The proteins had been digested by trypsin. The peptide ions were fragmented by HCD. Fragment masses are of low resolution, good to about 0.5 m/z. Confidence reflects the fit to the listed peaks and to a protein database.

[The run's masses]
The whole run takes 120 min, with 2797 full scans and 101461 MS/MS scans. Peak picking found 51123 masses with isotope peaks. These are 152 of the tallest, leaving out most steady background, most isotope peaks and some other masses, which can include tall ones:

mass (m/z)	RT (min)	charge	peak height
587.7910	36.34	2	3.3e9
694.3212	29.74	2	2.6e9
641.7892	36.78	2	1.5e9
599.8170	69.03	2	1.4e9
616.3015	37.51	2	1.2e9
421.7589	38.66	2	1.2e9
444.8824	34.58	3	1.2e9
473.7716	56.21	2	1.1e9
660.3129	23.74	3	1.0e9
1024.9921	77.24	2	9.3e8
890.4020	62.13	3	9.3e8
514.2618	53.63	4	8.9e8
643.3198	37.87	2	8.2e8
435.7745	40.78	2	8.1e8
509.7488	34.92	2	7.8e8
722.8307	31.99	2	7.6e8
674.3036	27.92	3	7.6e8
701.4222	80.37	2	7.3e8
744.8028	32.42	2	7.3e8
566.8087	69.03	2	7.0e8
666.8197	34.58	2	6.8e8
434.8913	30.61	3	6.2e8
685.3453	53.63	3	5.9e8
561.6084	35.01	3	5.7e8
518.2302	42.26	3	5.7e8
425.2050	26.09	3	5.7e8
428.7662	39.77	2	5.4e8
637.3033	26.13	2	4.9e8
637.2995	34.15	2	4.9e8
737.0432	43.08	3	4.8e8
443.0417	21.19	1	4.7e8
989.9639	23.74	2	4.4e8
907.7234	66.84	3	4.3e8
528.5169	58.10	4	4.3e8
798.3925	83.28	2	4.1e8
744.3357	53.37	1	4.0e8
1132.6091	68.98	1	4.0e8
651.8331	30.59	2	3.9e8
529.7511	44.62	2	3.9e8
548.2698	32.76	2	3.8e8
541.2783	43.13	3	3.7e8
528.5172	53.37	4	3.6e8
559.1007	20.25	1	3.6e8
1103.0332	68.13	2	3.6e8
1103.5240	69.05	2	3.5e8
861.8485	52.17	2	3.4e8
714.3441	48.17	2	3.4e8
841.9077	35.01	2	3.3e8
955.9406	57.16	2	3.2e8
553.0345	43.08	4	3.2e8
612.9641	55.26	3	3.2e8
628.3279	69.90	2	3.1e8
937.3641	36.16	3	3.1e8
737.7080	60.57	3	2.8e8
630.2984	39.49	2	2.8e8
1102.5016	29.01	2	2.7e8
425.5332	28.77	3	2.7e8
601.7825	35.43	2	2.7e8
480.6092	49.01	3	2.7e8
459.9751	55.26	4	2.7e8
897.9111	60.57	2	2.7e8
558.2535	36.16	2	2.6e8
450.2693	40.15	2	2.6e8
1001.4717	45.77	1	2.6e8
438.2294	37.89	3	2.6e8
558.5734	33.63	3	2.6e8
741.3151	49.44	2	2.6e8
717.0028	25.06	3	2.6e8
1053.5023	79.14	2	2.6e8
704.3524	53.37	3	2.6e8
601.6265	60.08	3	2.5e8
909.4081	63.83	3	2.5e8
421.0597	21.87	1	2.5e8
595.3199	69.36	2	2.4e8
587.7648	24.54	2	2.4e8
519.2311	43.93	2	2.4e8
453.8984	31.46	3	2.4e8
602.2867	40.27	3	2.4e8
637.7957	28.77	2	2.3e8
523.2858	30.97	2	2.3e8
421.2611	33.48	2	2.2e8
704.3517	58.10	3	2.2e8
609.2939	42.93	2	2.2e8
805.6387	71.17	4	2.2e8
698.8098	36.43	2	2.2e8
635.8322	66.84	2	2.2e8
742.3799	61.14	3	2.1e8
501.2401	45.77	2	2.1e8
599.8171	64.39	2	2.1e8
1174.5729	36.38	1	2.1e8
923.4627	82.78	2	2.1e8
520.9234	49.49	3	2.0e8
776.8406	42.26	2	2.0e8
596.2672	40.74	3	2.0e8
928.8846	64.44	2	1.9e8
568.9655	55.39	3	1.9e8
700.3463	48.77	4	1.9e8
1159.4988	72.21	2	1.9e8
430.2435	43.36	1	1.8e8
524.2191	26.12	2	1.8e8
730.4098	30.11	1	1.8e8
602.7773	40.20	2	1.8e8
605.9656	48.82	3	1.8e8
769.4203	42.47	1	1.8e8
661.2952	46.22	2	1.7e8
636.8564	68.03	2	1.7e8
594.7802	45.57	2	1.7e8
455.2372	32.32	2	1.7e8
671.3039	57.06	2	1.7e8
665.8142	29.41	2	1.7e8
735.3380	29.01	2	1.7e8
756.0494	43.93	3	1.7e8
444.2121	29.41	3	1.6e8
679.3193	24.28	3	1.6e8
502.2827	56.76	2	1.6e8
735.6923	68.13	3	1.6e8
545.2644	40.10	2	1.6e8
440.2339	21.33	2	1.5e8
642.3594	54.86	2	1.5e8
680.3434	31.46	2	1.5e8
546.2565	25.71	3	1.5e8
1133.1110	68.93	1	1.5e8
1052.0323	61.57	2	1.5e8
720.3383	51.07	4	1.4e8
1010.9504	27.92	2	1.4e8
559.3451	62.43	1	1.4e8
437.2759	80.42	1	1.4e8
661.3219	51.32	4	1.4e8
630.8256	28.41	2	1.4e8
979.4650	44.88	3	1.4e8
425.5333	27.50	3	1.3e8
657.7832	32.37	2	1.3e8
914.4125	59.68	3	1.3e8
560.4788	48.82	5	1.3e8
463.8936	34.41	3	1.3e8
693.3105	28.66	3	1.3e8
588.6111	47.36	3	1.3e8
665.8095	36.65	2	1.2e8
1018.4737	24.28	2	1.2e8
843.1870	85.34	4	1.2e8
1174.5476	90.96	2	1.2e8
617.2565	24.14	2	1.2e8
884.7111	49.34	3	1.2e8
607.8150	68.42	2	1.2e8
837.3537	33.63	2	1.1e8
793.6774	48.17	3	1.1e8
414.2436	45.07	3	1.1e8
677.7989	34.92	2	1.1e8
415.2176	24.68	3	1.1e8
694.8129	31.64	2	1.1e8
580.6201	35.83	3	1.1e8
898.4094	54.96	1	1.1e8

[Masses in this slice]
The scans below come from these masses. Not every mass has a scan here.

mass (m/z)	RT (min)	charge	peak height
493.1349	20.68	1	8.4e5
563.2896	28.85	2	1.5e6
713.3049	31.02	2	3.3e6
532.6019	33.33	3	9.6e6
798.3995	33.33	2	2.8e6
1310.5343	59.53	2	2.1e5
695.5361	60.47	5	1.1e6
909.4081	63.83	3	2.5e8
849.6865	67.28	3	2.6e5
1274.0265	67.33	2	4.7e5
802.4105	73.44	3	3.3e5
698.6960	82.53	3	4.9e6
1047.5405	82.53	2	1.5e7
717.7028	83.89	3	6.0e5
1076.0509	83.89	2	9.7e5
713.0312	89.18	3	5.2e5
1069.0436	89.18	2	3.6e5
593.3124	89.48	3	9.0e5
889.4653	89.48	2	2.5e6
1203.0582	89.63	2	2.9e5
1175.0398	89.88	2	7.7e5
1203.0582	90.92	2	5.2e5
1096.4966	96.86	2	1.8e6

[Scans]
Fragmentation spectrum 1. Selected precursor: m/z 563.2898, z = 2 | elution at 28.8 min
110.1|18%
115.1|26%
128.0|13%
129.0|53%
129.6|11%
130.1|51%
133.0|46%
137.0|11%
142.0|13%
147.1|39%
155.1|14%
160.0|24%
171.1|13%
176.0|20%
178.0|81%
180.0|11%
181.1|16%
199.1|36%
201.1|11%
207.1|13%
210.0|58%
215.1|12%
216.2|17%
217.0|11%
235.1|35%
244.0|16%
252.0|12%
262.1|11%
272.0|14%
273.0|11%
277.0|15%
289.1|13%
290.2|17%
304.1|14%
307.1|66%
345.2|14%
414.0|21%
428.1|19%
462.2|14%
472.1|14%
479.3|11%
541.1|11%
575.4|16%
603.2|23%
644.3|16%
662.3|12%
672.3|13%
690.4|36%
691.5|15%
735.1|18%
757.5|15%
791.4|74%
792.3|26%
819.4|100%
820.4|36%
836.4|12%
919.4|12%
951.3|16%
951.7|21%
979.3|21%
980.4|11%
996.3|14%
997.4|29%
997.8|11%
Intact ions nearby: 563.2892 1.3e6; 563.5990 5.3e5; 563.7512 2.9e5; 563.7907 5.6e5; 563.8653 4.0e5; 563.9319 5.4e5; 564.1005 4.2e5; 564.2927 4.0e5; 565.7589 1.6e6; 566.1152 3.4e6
Candidate: [Carbamidomethyl]-RIYLSEC[Carbamidomethyl]K
Conf.: less likely, 30%
Next best: another sequence or form (more likely than not, 70%)
Annotation:
129.0,y1-H2O
147.1,y1
262.1,y4++
289.1,y2-H2O
307.1,y2
462.2,a3
472.1,b3-H2O
603.2,b4
672.3,b5-H2O
690.4,b5
691.5,b5 iso1
819.4,b6
820.4,b6 iso1
979.3,b7
980.4,b7 iso1

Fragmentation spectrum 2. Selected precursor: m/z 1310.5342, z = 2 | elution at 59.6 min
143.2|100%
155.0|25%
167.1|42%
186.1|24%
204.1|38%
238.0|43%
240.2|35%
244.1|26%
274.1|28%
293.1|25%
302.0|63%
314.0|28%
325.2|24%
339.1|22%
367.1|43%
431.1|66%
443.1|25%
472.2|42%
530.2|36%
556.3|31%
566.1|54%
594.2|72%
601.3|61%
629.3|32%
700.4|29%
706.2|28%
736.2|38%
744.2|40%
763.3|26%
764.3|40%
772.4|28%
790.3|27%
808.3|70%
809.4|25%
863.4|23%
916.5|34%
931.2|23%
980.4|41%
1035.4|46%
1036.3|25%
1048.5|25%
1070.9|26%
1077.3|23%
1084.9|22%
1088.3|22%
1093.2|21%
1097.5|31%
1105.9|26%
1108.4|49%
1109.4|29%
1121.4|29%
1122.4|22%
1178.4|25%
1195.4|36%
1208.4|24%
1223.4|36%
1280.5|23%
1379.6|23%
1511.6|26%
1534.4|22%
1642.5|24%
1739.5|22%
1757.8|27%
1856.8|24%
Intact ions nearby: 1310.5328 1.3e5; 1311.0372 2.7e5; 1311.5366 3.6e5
Candidate: [Carbamidomethyl]-LPGM[Oxidation]EYVDGDFQC[Carbamidomethyl]HTFDSSNVE
Conf.: about even, 40%
Next best: another sequence or form (about even, 60%)
Annotation:
143.2,a1
240.2,a2
325.2,b3
472.2,b4
601.3,b5
736.2,y12++ or a6
764.3,b6
863.4,b7
1035.4,y9 or b9
1178.4,y10-NH3
1195.4,y10
1642.5,y14
1739.5,y15-H2O
1757.8,y15
1856.8,y16

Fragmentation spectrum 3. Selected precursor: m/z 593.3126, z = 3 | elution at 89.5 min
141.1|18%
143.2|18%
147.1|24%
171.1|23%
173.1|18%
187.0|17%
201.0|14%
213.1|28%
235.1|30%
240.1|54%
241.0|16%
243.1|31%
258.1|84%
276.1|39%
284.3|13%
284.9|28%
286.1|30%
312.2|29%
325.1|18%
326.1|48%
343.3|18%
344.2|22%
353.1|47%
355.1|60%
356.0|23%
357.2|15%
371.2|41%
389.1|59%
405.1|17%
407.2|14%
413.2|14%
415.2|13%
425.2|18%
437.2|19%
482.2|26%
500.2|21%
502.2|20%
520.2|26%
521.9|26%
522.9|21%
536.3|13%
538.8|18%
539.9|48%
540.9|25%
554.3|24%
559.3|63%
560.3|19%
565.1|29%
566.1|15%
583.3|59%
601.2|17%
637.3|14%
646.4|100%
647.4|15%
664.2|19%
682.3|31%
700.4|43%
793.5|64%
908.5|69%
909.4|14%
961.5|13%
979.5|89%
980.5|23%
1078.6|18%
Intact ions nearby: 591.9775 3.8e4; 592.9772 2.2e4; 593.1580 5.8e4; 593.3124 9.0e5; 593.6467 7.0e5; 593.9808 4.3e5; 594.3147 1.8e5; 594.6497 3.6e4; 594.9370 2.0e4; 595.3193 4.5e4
Candidate: EQLETVVADFSGLLEK
Conf.: almost certain, 99%
Next best: n/a
Annotation:
147.1,y1
240.1,b2-H2O
258.1,b2
276.1,y2
353.1,b3-H2O
371.2,b3
389.1,y3
482.2,b4-H2O
500.2,b4
502.2,y4
539.9,y10++
559.3,y5
560.3,y5 iso1
583.3,b5-H2O
601.2,b5
646.4,y6
647.4,y6 iso1
682.3,b6-H2O
700.4,b6
793.5,y7
908.5,y8
909.4,y8 iso1
961.5,y9-H2O
979.5,y9
980.5,y9 iso1
1078.6,y10

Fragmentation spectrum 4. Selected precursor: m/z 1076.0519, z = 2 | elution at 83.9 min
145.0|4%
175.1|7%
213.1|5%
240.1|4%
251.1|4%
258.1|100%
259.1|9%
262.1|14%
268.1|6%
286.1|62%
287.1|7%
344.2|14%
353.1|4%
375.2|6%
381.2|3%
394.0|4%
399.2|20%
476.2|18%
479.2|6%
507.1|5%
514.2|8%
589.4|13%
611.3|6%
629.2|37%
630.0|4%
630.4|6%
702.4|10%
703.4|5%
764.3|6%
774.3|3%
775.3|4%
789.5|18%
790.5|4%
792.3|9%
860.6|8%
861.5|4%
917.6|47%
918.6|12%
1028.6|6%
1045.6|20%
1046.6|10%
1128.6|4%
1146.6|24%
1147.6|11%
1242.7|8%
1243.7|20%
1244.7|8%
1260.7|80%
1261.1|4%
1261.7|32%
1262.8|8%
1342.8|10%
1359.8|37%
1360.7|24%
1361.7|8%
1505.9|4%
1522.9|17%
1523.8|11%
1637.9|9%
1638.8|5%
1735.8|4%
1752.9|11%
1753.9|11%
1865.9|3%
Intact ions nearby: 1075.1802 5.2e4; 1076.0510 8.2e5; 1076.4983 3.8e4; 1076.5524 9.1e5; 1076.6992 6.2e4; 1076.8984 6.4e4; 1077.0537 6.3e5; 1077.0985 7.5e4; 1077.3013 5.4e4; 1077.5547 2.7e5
Candidate: D[Carbamidomethyl]LLDDYVNTQGASLLTLSR
Conf.: less likely, 35%
Next best: [Carbamidomethyl]-DLLDDYVNTQGASLLTLSR (less likely, 30%); another sequence or form (less likely, 35%)
The fragments leave the site open.
Annotation, taking the likeliest candidate:
145.0,a1
175.1,y1
258.1,a2
262.1,y2
268.1,b2-H2O
286.1,b2
375.2,y3
381.2,b3-H2O
399.2,b3
476.2,y4
514.2,b4
589.4,y5
611.3,b5-H2O
629.2,b5
630.0,b5 iso1
702.4,y6
703.4,y6 iso1
764.3,a6
774.3,b6-H2O
775.3,b6-NH3
789.5,y7
790.5,y7 iso1
792.3,b6
860.6,y8
861.5,y8 iso1
917.6,y9
918.6,y9 iso1
1028.6,y10-NH3
1045.6,y10
1046.6,y10 iso1
1128.6,y11-H2O
1146.6,y11
1147.6,y11 iso1
1242.7,y12-H2O
1243.7,y12-NH3
1244.7,y12-NH3 iso1
1260.7,y12
1359.8,y13
1360.7,y13 iso1
1505.9,y14-NH3
1522.9,y14
1523.8,y14 iso1
1637.9,y15
1638.8,y15 iso1
1735.8,y16-NH3
1752.9,y16
1753.9,y16 iso1
1865.9,y17

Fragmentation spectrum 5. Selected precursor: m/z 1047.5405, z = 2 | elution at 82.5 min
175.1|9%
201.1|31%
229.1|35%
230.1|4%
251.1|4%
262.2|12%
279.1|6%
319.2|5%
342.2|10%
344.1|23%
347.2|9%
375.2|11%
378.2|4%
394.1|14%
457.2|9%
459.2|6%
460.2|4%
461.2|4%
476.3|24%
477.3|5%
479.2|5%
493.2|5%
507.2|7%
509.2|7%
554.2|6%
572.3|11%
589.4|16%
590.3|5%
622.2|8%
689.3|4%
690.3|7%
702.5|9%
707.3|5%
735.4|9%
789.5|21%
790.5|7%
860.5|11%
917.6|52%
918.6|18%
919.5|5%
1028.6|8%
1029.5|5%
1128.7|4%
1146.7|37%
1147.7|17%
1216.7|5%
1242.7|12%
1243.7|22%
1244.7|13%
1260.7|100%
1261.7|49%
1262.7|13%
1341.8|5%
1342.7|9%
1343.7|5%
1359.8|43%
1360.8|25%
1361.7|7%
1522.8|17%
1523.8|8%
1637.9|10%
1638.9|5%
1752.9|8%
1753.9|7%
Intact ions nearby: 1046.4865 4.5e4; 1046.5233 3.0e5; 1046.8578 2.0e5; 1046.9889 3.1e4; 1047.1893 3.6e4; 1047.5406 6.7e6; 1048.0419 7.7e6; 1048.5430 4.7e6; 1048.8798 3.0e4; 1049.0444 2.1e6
Candidate: DLLDDYVNTQGASLLTLSR
Conf.: almost certain, 99%
Next best: n/a
Annotation:
175.1,y1
201.1,a2
229.1,b2
262.2,y2
342.2,b3
375.2,y3
457.2,b4
476.3,y4
477.3,y4 iso1
554.2,b5-H2O
572.3,b5
589.4,y5
590.3,y5 iso1
702.5,y6
707.3,a6
735.4,b6
789.5,y7
790.5,y7 iso1
860.5,y8
917.6,y9
918.6,y9 iso1
1028.6,y10-NH3
1029.5,y10-NH3 iso1
1128.7,y11-H2O
1146.7,y11
1147.7,y11 iso1
1216.7,b11-H2O
1242.7,y12-H2O
1243.7,y12-NH3
1244.7,y12-NH3 iso1
1260.7,y12
1261.7,y12 iso1
1341.8,y13-H2O
1342.7,y13-NH3
1343.7,y13-NH3 iso1
1359.8,y13
1360.8,y13 iso1
1522.8,y14
1523.8,y14 iso1
1637.9,y15
1638.9,y15 iso1
1752.9,y16
1753.9,y16 iso1

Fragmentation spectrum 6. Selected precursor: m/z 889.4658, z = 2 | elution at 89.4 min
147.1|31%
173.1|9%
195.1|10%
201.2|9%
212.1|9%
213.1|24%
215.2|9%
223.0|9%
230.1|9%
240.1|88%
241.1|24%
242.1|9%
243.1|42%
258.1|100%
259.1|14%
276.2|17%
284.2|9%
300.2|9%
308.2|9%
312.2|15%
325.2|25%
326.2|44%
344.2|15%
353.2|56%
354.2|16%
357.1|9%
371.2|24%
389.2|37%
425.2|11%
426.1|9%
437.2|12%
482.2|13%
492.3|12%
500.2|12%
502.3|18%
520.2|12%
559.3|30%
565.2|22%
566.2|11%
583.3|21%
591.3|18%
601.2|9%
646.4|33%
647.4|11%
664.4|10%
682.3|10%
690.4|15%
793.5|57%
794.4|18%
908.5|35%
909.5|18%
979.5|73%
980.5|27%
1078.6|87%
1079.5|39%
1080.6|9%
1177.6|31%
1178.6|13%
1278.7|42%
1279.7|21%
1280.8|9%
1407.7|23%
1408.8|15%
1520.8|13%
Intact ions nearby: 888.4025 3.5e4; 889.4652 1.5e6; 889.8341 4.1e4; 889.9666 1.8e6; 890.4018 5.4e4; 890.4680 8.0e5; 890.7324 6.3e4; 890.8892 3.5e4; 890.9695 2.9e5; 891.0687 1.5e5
The same neutral mass as scan 3, at another charge and at about the same time. Shared peaks include that scan's y3, y4, y5, y6, y7, y8, y9 and y10.
Candidate: EQLETVVADFSGLLEK
Conf.: almost certain, 99%
Next best: n/a
Annotation:
147.1,y1
230.1,a2
240.1,b2-H2O
258.1,b2
276.2,y2
353.2,b3-H2O
371.2,b3
389.2,y3
482.2,b4-H2O
500.2,b4
502.3,y4
559.3,y5
583.3,b5-H2O
601.2,b5
646.4,y6
647.4,y6 iso1
682.3,b6-H2O
793.5,y7
794.4,y7 iso1
908.5,y8
909.5,y8 iso1
979.5,y9
980.5,y9 iso1
1078.6,y10
1079.5,y10 iso1
1177.6,y11
1178.6,y11 iso1
1278.7,y12
1279.7,y12 iso1
1407.7,y13
1408.8,y13 iso1
1520.8,y14

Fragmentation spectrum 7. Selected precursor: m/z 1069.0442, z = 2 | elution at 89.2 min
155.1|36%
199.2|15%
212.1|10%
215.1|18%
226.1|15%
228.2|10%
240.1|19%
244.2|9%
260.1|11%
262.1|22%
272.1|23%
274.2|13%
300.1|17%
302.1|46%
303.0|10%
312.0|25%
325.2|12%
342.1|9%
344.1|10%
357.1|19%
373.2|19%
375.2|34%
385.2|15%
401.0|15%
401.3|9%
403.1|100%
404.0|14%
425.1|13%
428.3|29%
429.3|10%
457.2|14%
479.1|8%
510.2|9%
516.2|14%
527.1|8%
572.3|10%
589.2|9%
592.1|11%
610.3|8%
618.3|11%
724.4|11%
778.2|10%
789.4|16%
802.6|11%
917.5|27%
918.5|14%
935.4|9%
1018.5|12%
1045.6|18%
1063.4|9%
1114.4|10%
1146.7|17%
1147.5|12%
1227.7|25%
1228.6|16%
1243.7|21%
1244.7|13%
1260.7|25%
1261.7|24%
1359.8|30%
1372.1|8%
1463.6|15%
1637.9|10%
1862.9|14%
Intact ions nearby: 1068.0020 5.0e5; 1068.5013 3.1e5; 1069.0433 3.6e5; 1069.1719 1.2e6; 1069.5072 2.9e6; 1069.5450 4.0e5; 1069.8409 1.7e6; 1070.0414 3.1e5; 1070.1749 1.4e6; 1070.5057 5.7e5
Compared with scan 5, this peptide measures about 43.01 Da heavier. Recurring here: that scan's y3, y5, y7, y9, y11, y12, y13 and y15. Moved by the same mass: that scan's b2 to 272.1, b3 to 385.2, b6 to 778.2.
Candidate: [Carbamyl]-DLLDDYVNTQGASLLTLSR
Conf.: more likely than not, 80%
Next best: another sequence or form (less likely, 20%)
Annotation:
244.2,a2 or y2-H2O
262.1,y2
272.1,b2
375.2,y3
385.2,b3
572.3,y5-NH3
589.2,y5
778.2,b6
789.4,y7
917.5,y9
918.5,y9 iso1
1045.6,y10
1146.7,y11
1147.5,y11 iso1
1243.7,y12-NH3
1244.7,y12-NH3 iso1
1260.7,y12
1261.7,y12 iso1
1359.8,y13
1637.9,y15

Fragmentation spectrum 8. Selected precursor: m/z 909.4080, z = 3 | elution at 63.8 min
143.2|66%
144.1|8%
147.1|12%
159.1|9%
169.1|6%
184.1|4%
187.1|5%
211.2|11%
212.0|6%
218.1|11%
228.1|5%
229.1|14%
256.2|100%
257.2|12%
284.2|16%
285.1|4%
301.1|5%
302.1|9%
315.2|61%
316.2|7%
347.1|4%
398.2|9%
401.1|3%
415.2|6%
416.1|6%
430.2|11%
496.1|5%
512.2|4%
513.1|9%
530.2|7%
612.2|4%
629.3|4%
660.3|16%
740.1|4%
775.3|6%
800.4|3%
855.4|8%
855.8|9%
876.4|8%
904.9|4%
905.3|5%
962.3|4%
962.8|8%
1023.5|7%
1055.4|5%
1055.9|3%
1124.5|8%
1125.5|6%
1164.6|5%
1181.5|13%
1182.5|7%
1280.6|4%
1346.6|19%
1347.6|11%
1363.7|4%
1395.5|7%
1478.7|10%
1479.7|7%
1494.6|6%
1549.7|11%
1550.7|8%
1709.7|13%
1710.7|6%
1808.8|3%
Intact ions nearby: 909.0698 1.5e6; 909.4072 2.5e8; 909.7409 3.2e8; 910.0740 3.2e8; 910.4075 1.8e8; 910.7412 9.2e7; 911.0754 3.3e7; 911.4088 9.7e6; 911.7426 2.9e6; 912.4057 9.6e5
Candidate: no reliable match

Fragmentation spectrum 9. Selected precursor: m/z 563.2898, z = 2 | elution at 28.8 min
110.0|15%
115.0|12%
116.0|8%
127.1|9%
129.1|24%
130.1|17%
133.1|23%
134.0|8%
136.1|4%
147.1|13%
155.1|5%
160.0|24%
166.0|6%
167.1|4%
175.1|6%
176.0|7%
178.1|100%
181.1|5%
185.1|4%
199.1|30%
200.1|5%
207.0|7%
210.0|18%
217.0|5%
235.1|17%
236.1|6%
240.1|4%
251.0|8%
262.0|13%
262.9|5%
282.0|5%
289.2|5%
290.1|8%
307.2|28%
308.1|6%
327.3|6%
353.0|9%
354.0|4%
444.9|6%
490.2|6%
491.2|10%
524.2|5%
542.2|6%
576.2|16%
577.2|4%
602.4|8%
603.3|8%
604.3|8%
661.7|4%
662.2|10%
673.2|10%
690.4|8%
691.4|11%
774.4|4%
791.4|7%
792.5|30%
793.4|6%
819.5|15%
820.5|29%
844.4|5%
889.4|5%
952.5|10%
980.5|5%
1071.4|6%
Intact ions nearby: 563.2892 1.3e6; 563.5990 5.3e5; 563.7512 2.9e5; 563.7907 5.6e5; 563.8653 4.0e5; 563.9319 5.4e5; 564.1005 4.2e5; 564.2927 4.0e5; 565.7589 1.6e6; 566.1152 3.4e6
Candidate: [Carbamidomethyl]-RIYLSEC[Carbamidomethyl]K
Conf.: less likely, 30%
Next best: another sequence or form (more likely than not, 70%)
Annotation:
129.1,y1-H2O
136.1,imm Y
147.1,y1
262.0,y4++
289.2,y2-H2O
290.1,y2-NH3
307.2,y2
327.3,b2
490.2,b3
603.3,b4
673.2,b5-NH3
690.4,b5
819.5,b6

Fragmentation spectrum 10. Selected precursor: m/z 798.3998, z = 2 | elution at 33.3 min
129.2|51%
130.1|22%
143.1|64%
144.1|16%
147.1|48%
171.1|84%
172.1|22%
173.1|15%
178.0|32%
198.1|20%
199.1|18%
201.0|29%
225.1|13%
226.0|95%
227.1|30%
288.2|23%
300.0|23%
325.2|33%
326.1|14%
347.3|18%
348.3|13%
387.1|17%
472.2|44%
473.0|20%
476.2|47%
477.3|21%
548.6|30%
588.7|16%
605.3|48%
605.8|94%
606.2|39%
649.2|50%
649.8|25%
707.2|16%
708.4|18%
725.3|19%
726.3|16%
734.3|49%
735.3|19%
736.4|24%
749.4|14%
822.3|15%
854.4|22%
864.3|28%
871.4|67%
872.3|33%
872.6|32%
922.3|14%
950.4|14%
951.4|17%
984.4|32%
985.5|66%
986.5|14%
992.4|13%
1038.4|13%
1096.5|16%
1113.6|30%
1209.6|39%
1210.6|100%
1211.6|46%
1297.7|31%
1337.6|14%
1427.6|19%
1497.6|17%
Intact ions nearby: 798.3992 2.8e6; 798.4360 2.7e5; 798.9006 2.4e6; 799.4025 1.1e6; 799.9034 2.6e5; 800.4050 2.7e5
Candidate: VAESPQLHEEESLK
Conf.: almost certain, 99%
Next best: n/a
Annotation:
129.2,y1-H2O
143.1,a2
147.1,y1
171.1,b2
300.0,b3
347.3,y3
387.1,b4
476.2,y4
605.3,y5
605.8,y10++
649.2,y11++
708.4,b7-NH3
725.3,b7
734.3,y6
735.3,y6 iso1
854.4,y7-NH3
871.4,y7
872.3,y7 iso1
984.4,y8
1209.6,y10

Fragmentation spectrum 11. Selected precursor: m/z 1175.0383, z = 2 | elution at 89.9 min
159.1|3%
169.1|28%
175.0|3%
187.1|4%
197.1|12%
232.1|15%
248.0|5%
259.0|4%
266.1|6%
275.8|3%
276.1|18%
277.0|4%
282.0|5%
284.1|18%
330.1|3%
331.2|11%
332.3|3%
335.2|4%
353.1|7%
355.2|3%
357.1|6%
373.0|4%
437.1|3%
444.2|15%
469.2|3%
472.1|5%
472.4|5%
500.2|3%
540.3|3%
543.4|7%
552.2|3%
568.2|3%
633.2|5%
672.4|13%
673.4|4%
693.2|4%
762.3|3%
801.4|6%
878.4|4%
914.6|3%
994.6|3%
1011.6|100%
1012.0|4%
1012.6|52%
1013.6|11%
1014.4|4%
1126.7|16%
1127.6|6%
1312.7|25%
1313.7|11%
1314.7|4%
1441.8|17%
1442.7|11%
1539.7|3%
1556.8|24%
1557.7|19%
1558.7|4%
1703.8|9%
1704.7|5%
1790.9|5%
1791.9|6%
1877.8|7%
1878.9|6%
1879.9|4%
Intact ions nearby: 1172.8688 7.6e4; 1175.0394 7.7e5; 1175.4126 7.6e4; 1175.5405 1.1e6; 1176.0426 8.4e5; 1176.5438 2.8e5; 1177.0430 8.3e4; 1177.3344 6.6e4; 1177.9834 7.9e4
Candidate: DC[Carbamidomethyl]PVSSFN[Deamidated]EWDPLEEVIVGR
Conf.: highly likely, 95%
Next best: n/a
Annotation:
159.1,imm W
175.0,y1
232.1,y2
248.0,a2
259.0,b2-NH3
276.1,b2
331.2,y3
355.2,b3-H2O
373.0,b3
444.2,y4 or a4
472.1,b4
543.4,y5
672.4,y6
673.4,y6 iso1
801.4,y7
914.6,y8
994.6,y9-NH3
1011.6,y9
1126.7,y10
1127.6,y10 iso1
1312.7,y11
1313.7,y11 iso1
1441.8,y12
1442.7,y12 iso1
1539.7,y13-NH3
1556.8,y13
1557.7,y13 iso1
1703.8,y14
1704.7,y14 iso1
1790.9,y15
1791.9,y15 iso1

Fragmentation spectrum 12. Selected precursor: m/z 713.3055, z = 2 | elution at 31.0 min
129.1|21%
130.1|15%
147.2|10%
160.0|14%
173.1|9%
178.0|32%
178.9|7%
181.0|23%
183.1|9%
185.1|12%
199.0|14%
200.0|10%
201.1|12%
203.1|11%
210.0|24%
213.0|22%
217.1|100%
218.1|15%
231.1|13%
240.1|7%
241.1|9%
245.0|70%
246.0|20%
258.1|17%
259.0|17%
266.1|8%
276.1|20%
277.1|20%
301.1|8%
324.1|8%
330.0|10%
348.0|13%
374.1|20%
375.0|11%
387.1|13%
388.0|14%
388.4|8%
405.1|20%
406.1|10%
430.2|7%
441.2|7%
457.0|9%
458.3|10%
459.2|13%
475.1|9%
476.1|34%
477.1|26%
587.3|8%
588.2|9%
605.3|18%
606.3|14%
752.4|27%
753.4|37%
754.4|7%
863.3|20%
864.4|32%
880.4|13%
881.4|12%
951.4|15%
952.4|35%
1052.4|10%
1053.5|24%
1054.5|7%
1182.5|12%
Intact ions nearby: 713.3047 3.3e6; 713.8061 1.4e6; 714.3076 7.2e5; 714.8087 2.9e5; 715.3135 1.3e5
Candidate: DEETAQFEAEEK
Conf.: almost certain, 99%
Next best: n/a
Annotation:
129.1,y1-H2O
147.2,y1
217.1,a2
245.0,b2
258.1,y2-H2O
276.1,y2
374.1,b3
405.1,y3
457.0,b4-H2O
459.2,y4-NH3
475.1,b4
476.1,y4
588.2,y5-NH3
605.3,y5
752.4,y6
863.3,y7-NH3
880.4,y7
951.4,y8
1052.4,y9

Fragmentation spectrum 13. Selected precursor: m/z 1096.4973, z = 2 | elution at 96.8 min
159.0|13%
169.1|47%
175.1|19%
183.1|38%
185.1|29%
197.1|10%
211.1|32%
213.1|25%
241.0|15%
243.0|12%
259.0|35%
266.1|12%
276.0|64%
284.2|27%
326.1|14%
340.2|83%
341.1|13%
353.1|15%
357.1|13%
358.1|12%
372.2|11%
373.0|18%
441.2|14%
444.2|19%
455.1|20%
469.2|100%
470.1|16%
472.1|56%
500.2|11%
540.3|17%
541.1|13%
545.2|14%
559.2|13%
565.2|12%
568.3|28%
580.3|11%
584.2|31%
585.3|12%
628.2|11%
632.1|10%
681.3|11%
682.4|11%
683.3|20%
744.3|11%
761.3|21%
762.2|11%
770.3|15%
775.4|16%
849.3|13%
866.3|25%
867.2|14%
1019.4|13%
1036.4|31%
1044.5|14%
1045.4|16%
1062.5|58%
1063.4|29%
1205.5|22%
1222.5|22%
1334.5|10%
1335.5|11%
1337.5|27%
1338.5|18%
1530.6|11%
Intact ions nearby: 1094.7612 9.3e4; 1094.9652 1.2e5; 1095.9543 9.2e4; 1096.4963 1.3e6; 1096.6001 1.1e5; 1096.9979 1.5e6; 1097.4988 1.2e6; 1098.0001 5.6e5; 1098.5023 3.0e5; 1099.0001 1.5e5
Relative to scan 11, this peptide measures about 157.08 Da lighter. Recurring here: that scan's b2, b3 and b4.
Candidate: DC[Carbamidomethyl]PVSSFNEWDPLEEVIVG
Conf.: highly likely, 90%
Next best: n/a
Annotation:
159.0,imm W
175.1,y2
276.0,b2
373.0,b3
444.2,a4
472.1,b4
559.2,b5
628.2,b6-H2O
775.4,b7-H2O
1019.4,b9-NH3
1036.4,b9
1205.5,b10-NH3
1222.5,b10
1337.5,b11
1338.5,b11 iso1
1530.6,b13-NH3

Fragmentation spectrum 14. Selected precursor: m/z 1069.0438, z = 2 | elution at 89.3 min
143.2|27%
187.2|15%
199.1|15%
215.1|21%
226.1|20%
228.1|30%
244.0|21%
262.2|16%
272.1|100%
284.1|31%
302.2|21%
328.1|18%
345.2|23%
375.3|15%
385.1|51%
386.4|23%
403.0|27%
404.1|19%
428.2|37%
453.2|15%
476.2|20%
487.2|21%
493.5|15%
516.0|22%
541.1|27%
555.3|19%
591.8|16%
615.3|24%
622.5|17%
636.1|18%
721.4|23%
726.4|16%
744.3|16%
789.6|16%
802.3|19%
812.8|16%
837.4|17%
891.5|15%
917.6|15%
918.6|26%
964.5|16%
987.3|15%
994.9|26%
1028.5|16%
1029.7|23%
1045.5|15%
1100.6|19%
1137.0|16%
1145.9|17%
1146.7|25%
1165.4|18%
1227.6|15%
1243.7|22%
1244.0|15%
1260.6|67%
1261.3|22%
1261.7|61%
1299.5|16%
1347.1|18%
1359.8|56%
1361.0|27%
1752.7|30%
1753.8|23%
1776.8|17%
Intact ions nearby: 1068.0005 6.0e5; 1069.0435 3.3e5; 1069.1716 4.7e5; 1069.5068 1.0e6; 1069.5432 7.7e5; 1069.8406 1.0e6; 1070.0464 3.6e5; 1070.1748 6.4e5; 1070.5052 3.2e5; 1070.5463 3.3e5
Compared with scan 5, the neutral mass is about 43.01 Da heavier. Shared peaks include scan 5's y3, y4, y7, y9, y11, y12, y13 and y16. Moved by the same mass: scan 5's b2 to 272.1, b3 to 385.1, b5 to 615.3.
Candidate: [Carbamyl]-DLLDDYVNTQGASLLTLSR
Conf.: highly likely, 85%
Next best: another sequence or form (less likely, 15%)
Annotation:
244.0,a2 or y2-H2O
262.2,y2
272.1,b2
375.3,y3
385.1,b3
476.2,y4
615.3,b5
789.6,y7
917.6,y9
1028.5,y10-NH3
1045.5,y10
1146.7,y11
1243.7,y12-NH3
1260.6,y12
1359.8,y13
1361.0,y13 iso1
1752.7,y16
1753.8,y16 iso1

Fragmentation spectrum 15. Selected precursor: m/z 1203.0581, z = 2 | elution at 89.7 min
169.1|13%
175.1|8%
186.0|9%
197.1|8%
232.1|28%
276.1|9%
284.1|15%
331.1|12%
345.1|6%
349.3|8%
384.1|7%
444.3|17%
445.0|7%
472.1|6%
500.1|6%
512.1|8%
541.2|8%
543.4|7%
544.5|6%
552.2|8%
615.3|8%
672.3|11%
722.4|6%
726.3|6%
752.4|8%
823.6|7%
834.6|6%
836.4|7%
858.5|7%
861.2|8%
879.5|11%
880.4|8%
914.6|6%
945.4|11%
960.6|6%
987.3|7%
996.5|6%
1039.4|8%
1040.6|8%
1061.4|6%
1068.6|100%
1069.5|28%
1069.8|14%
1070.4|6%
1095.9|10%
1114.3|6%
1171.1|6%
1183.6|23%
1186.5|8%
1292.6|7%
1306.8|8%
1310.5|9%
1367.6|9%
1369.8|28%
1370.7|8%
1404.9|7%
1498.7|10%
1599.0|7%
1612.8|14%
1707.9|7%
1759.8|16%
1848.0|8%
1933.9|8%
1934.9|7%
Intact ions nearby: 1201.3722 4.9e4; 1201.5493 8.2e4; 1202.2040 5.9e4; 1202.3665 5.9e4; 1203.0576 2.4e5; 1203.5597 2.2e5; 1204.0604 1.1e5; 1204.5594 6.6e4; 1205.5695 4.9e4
Against scan 11, this peptide measures about 56.04 Da heavier. The peaks in common include scan 11's b2, b4, y1, y2, y3, y5 and y6. Moved by the same mass: scan 11's y13 to 1612.8, y14 to 1759.8.
Candidate: DC[Carbamidomethyl]PVSSFNEWDPLE[Carbamidomethyl]EVIVGR
Conf.: more likely than not, 80%
Next best: DC[Carbamidomethyl]PVSSFNEWDPLEE[Carbamidomethyl]VIVGR (less likely, 10%)
The fragments leave the site open.
Annotation, taking the likeliest candidate:
175.1,y1
232.1,y2
276.1,b2
331.1,y3
345.1,a3
444.3,y4
472.1,b4
541.2,b5-H2O
543.4,y5
672.3,y6
858.5,y7
879.5,a8
1068.6,y9
1069.5,y9 iso1
1183.6,y10
1369.8,y11
1370.7,y11 iso1
1498.7,y12
1612.8,y13
1759.8,y14
1933.9,y16
1934.9,y16 iso1

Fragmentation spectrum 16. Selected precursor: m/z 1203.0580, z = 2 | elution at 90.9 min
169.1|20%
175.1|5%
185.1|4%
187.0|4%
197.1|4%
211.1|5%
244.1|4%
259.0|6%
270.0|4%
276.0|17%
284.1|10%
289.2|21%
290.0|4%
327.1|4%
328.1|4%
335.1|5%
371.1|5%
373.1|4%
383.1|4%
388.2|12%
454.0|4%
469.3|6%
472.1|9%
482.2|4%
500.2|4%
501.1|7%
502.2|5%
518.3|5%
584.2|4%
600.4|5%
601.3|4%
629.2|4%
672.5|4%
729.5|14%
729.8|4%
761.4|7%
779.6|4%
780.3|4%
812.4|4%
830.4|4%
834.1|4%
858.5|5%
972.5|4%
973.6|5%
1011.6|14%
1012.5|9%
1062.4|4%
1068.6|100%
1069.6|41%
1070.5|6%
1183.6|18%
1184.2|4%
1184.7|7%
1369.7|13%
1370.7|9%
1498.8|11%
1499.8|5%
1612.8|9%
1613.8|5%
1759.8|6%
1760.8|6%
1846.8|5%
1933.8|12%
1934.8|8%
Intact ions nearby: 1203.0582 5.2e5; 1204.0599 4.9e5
Candidate: none found

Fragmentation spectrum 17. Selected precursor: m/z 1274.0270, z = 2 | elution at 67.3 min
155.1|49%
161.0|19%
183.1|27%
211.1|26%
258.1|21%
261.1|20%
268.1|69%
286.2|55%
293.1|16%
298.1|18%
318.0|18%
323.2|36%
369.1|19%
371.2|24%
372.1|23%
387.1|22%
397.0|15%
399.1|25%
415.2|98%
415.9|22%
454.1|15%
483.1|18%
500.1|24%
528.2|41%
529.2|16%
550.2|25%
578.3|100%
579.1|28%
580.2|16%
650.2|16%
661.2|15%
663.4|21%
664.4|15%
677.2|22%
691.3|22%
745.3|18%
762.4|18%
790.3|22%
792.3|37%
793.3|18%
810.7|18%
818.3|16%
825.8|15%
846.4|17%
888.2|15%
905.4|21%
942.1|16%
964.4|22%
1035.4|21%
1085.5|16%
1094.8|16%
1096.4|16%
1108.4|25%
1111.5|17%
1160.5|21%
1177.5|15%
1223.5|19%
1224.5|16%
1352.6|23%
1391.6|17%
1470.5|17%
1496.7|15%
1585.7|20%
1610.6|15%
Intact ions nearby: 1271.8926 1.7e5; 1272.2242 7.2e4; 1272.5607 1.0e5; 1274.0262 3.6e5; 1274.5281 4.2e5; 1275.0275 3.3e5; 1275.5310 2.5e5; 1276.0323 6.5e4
Candidate: LPGMEYVDGDFQC[Carbamidomethyl]HTFDSSNVE
Conf.: almost certain, 99%
Next best: n/a
Annotation:
183.1,a2
211.1,b2
268.1,b3
371.2,a4
399.1,b4
500.1,a5
528.2,b5
529.2,b5 iso1
650.2,y6
663.4,a6
691.3,b6
762.4,a7
790.3,b7
905.4,b8
1035.4,y9
1177.5,y10-H2O
1352.6,b12
1470.5,y12
1585.7,y13

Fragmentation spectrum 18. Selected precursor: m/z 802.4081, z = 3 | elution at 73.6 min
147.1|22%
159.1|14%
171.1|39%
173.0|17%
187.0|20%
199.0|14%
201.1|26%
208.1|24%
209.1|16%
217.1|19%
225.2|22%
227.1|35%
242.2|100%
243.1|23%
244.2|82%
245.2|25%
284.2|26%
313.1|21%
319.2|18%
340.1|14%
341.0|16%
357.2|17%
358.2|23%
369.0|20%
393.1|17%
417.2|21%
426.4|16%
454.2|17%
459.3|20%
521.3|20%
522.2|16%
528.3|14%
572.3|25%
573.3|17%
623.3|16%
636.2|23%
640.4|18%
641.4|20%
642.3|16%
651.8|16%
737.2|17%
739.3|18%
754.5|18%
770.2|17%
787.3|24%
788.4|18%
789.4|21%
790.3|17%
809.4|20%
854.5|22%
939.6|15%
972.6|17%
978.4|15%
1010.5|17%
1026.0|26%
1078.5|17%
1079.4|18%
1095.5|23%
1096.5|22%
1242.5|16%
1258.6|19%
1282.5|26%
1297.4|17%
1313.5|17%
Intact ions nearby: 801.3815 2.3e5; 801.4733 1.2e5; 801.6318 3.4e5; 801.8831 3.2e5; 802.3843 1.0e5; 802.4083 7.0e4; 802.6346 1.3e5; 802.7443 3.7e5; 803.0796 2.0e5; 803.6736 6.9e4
Candidate: LQLPFLNEHAYTTQIDYNPK
Conf.: almost certain, 99%
Next best: n/a
Annotation:
147.1,y1
227.1,y2-NH3 or b4++
242.2,b2
244.2,y2
358.2,y3
521.3,y4
636.2,y5
978.4,y8
1026.0,y17++
1079.4,y9
1242.5,y10
1313.5,y11

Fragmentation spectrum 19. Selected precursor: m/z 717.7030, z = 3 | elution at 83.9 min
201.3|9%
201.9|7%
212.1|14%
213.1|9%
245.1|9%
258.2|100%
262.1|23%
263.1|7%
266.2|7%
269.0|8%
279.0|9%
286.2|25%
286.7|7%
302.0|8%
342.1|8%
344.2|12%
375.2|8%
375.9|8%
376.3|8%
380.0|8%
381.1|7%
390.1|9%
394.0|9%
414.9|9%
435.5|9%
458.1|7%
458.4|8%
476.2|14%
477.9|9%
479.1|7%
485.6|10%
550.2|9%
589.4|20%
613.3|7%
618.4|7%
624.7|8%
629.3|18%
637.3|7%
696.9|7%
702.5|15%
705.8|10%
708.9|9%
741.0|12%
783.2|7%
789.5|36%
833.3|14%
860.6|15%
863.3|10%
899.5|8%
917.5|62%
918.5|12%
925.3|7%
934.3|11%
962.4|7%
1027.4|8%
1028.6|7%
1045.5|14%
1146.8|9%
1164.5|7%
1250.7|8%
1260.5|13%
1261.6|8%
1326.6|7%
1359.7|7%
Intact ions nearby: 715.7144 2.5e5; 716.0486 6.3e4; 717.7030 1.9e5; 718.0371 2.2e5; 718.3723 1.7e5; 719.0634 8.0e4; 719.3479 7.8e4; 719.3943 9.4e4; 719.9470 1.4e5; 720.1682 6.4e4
Candidate: not identified

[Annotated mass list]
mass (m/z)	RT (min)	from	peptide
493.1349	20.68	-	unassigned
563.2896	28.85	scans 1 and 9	[Carbamidomethyl]-RIYLSEC[Carbamidomethyl]K (only a guess)
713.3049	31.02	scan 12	DEETAQFEAEEK
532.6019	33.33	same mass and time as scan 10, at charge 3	VAESPQLHEEESLK
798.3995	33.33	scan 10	VAESPQLHEEESLK
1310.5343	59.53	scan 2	[Carbamidomethyl]-LPGM[Oxidation]EYVDGDFQC[Carbamidomethyl]HTFDSSNVE (only a guess)
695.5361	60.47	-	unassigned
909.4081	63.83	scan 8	unassigned
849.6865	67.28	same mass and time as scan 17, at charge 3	LPGMEYVDGDFQC[Carbamidomethyl]HTFDSSNVE
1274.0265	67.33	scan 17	LPGMEYVDGDFQC[Carbamidomethyl]HTFDSSNVE
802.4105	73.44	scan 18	LQLPFLNEHAYTTQIDYNPK
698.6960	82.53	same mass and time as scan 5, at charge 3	DLLDDYVNTQGASLLTLSR
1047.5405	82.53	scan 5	DLLDDYVNTQGASLLTLSR
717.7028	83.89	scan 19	unassigned
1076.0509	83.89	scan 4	D[Carbamidomethyl]LLDDYVNTQGASLLTLSR (only a guess)
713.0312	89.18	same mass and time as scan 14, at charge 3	[Carbamyl]-DLLDDYVNTQGASLLTLSR
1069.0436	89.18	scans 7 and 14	[Carbamyl]-DLLDDYVNTQGASLLTLSR
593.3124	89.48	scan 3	EQLETVVADFSGLLEK
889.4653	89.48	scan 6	EQLETVVADFSGLLEK
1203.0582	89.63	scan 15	DC[Carbamidomethyl]PVSSFNEWDPLE[Carbamidomethyl]EVIVGR (site uncertain)
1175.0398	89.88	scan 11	DC[Carbamidomethyl]PVSSFN[Deamidated]EWDPLEEVIVGR
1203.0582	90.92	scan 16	unassigned
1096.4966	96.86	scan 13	DC[Carbamidomethyl]PVSSFNEWDPLEEVIVG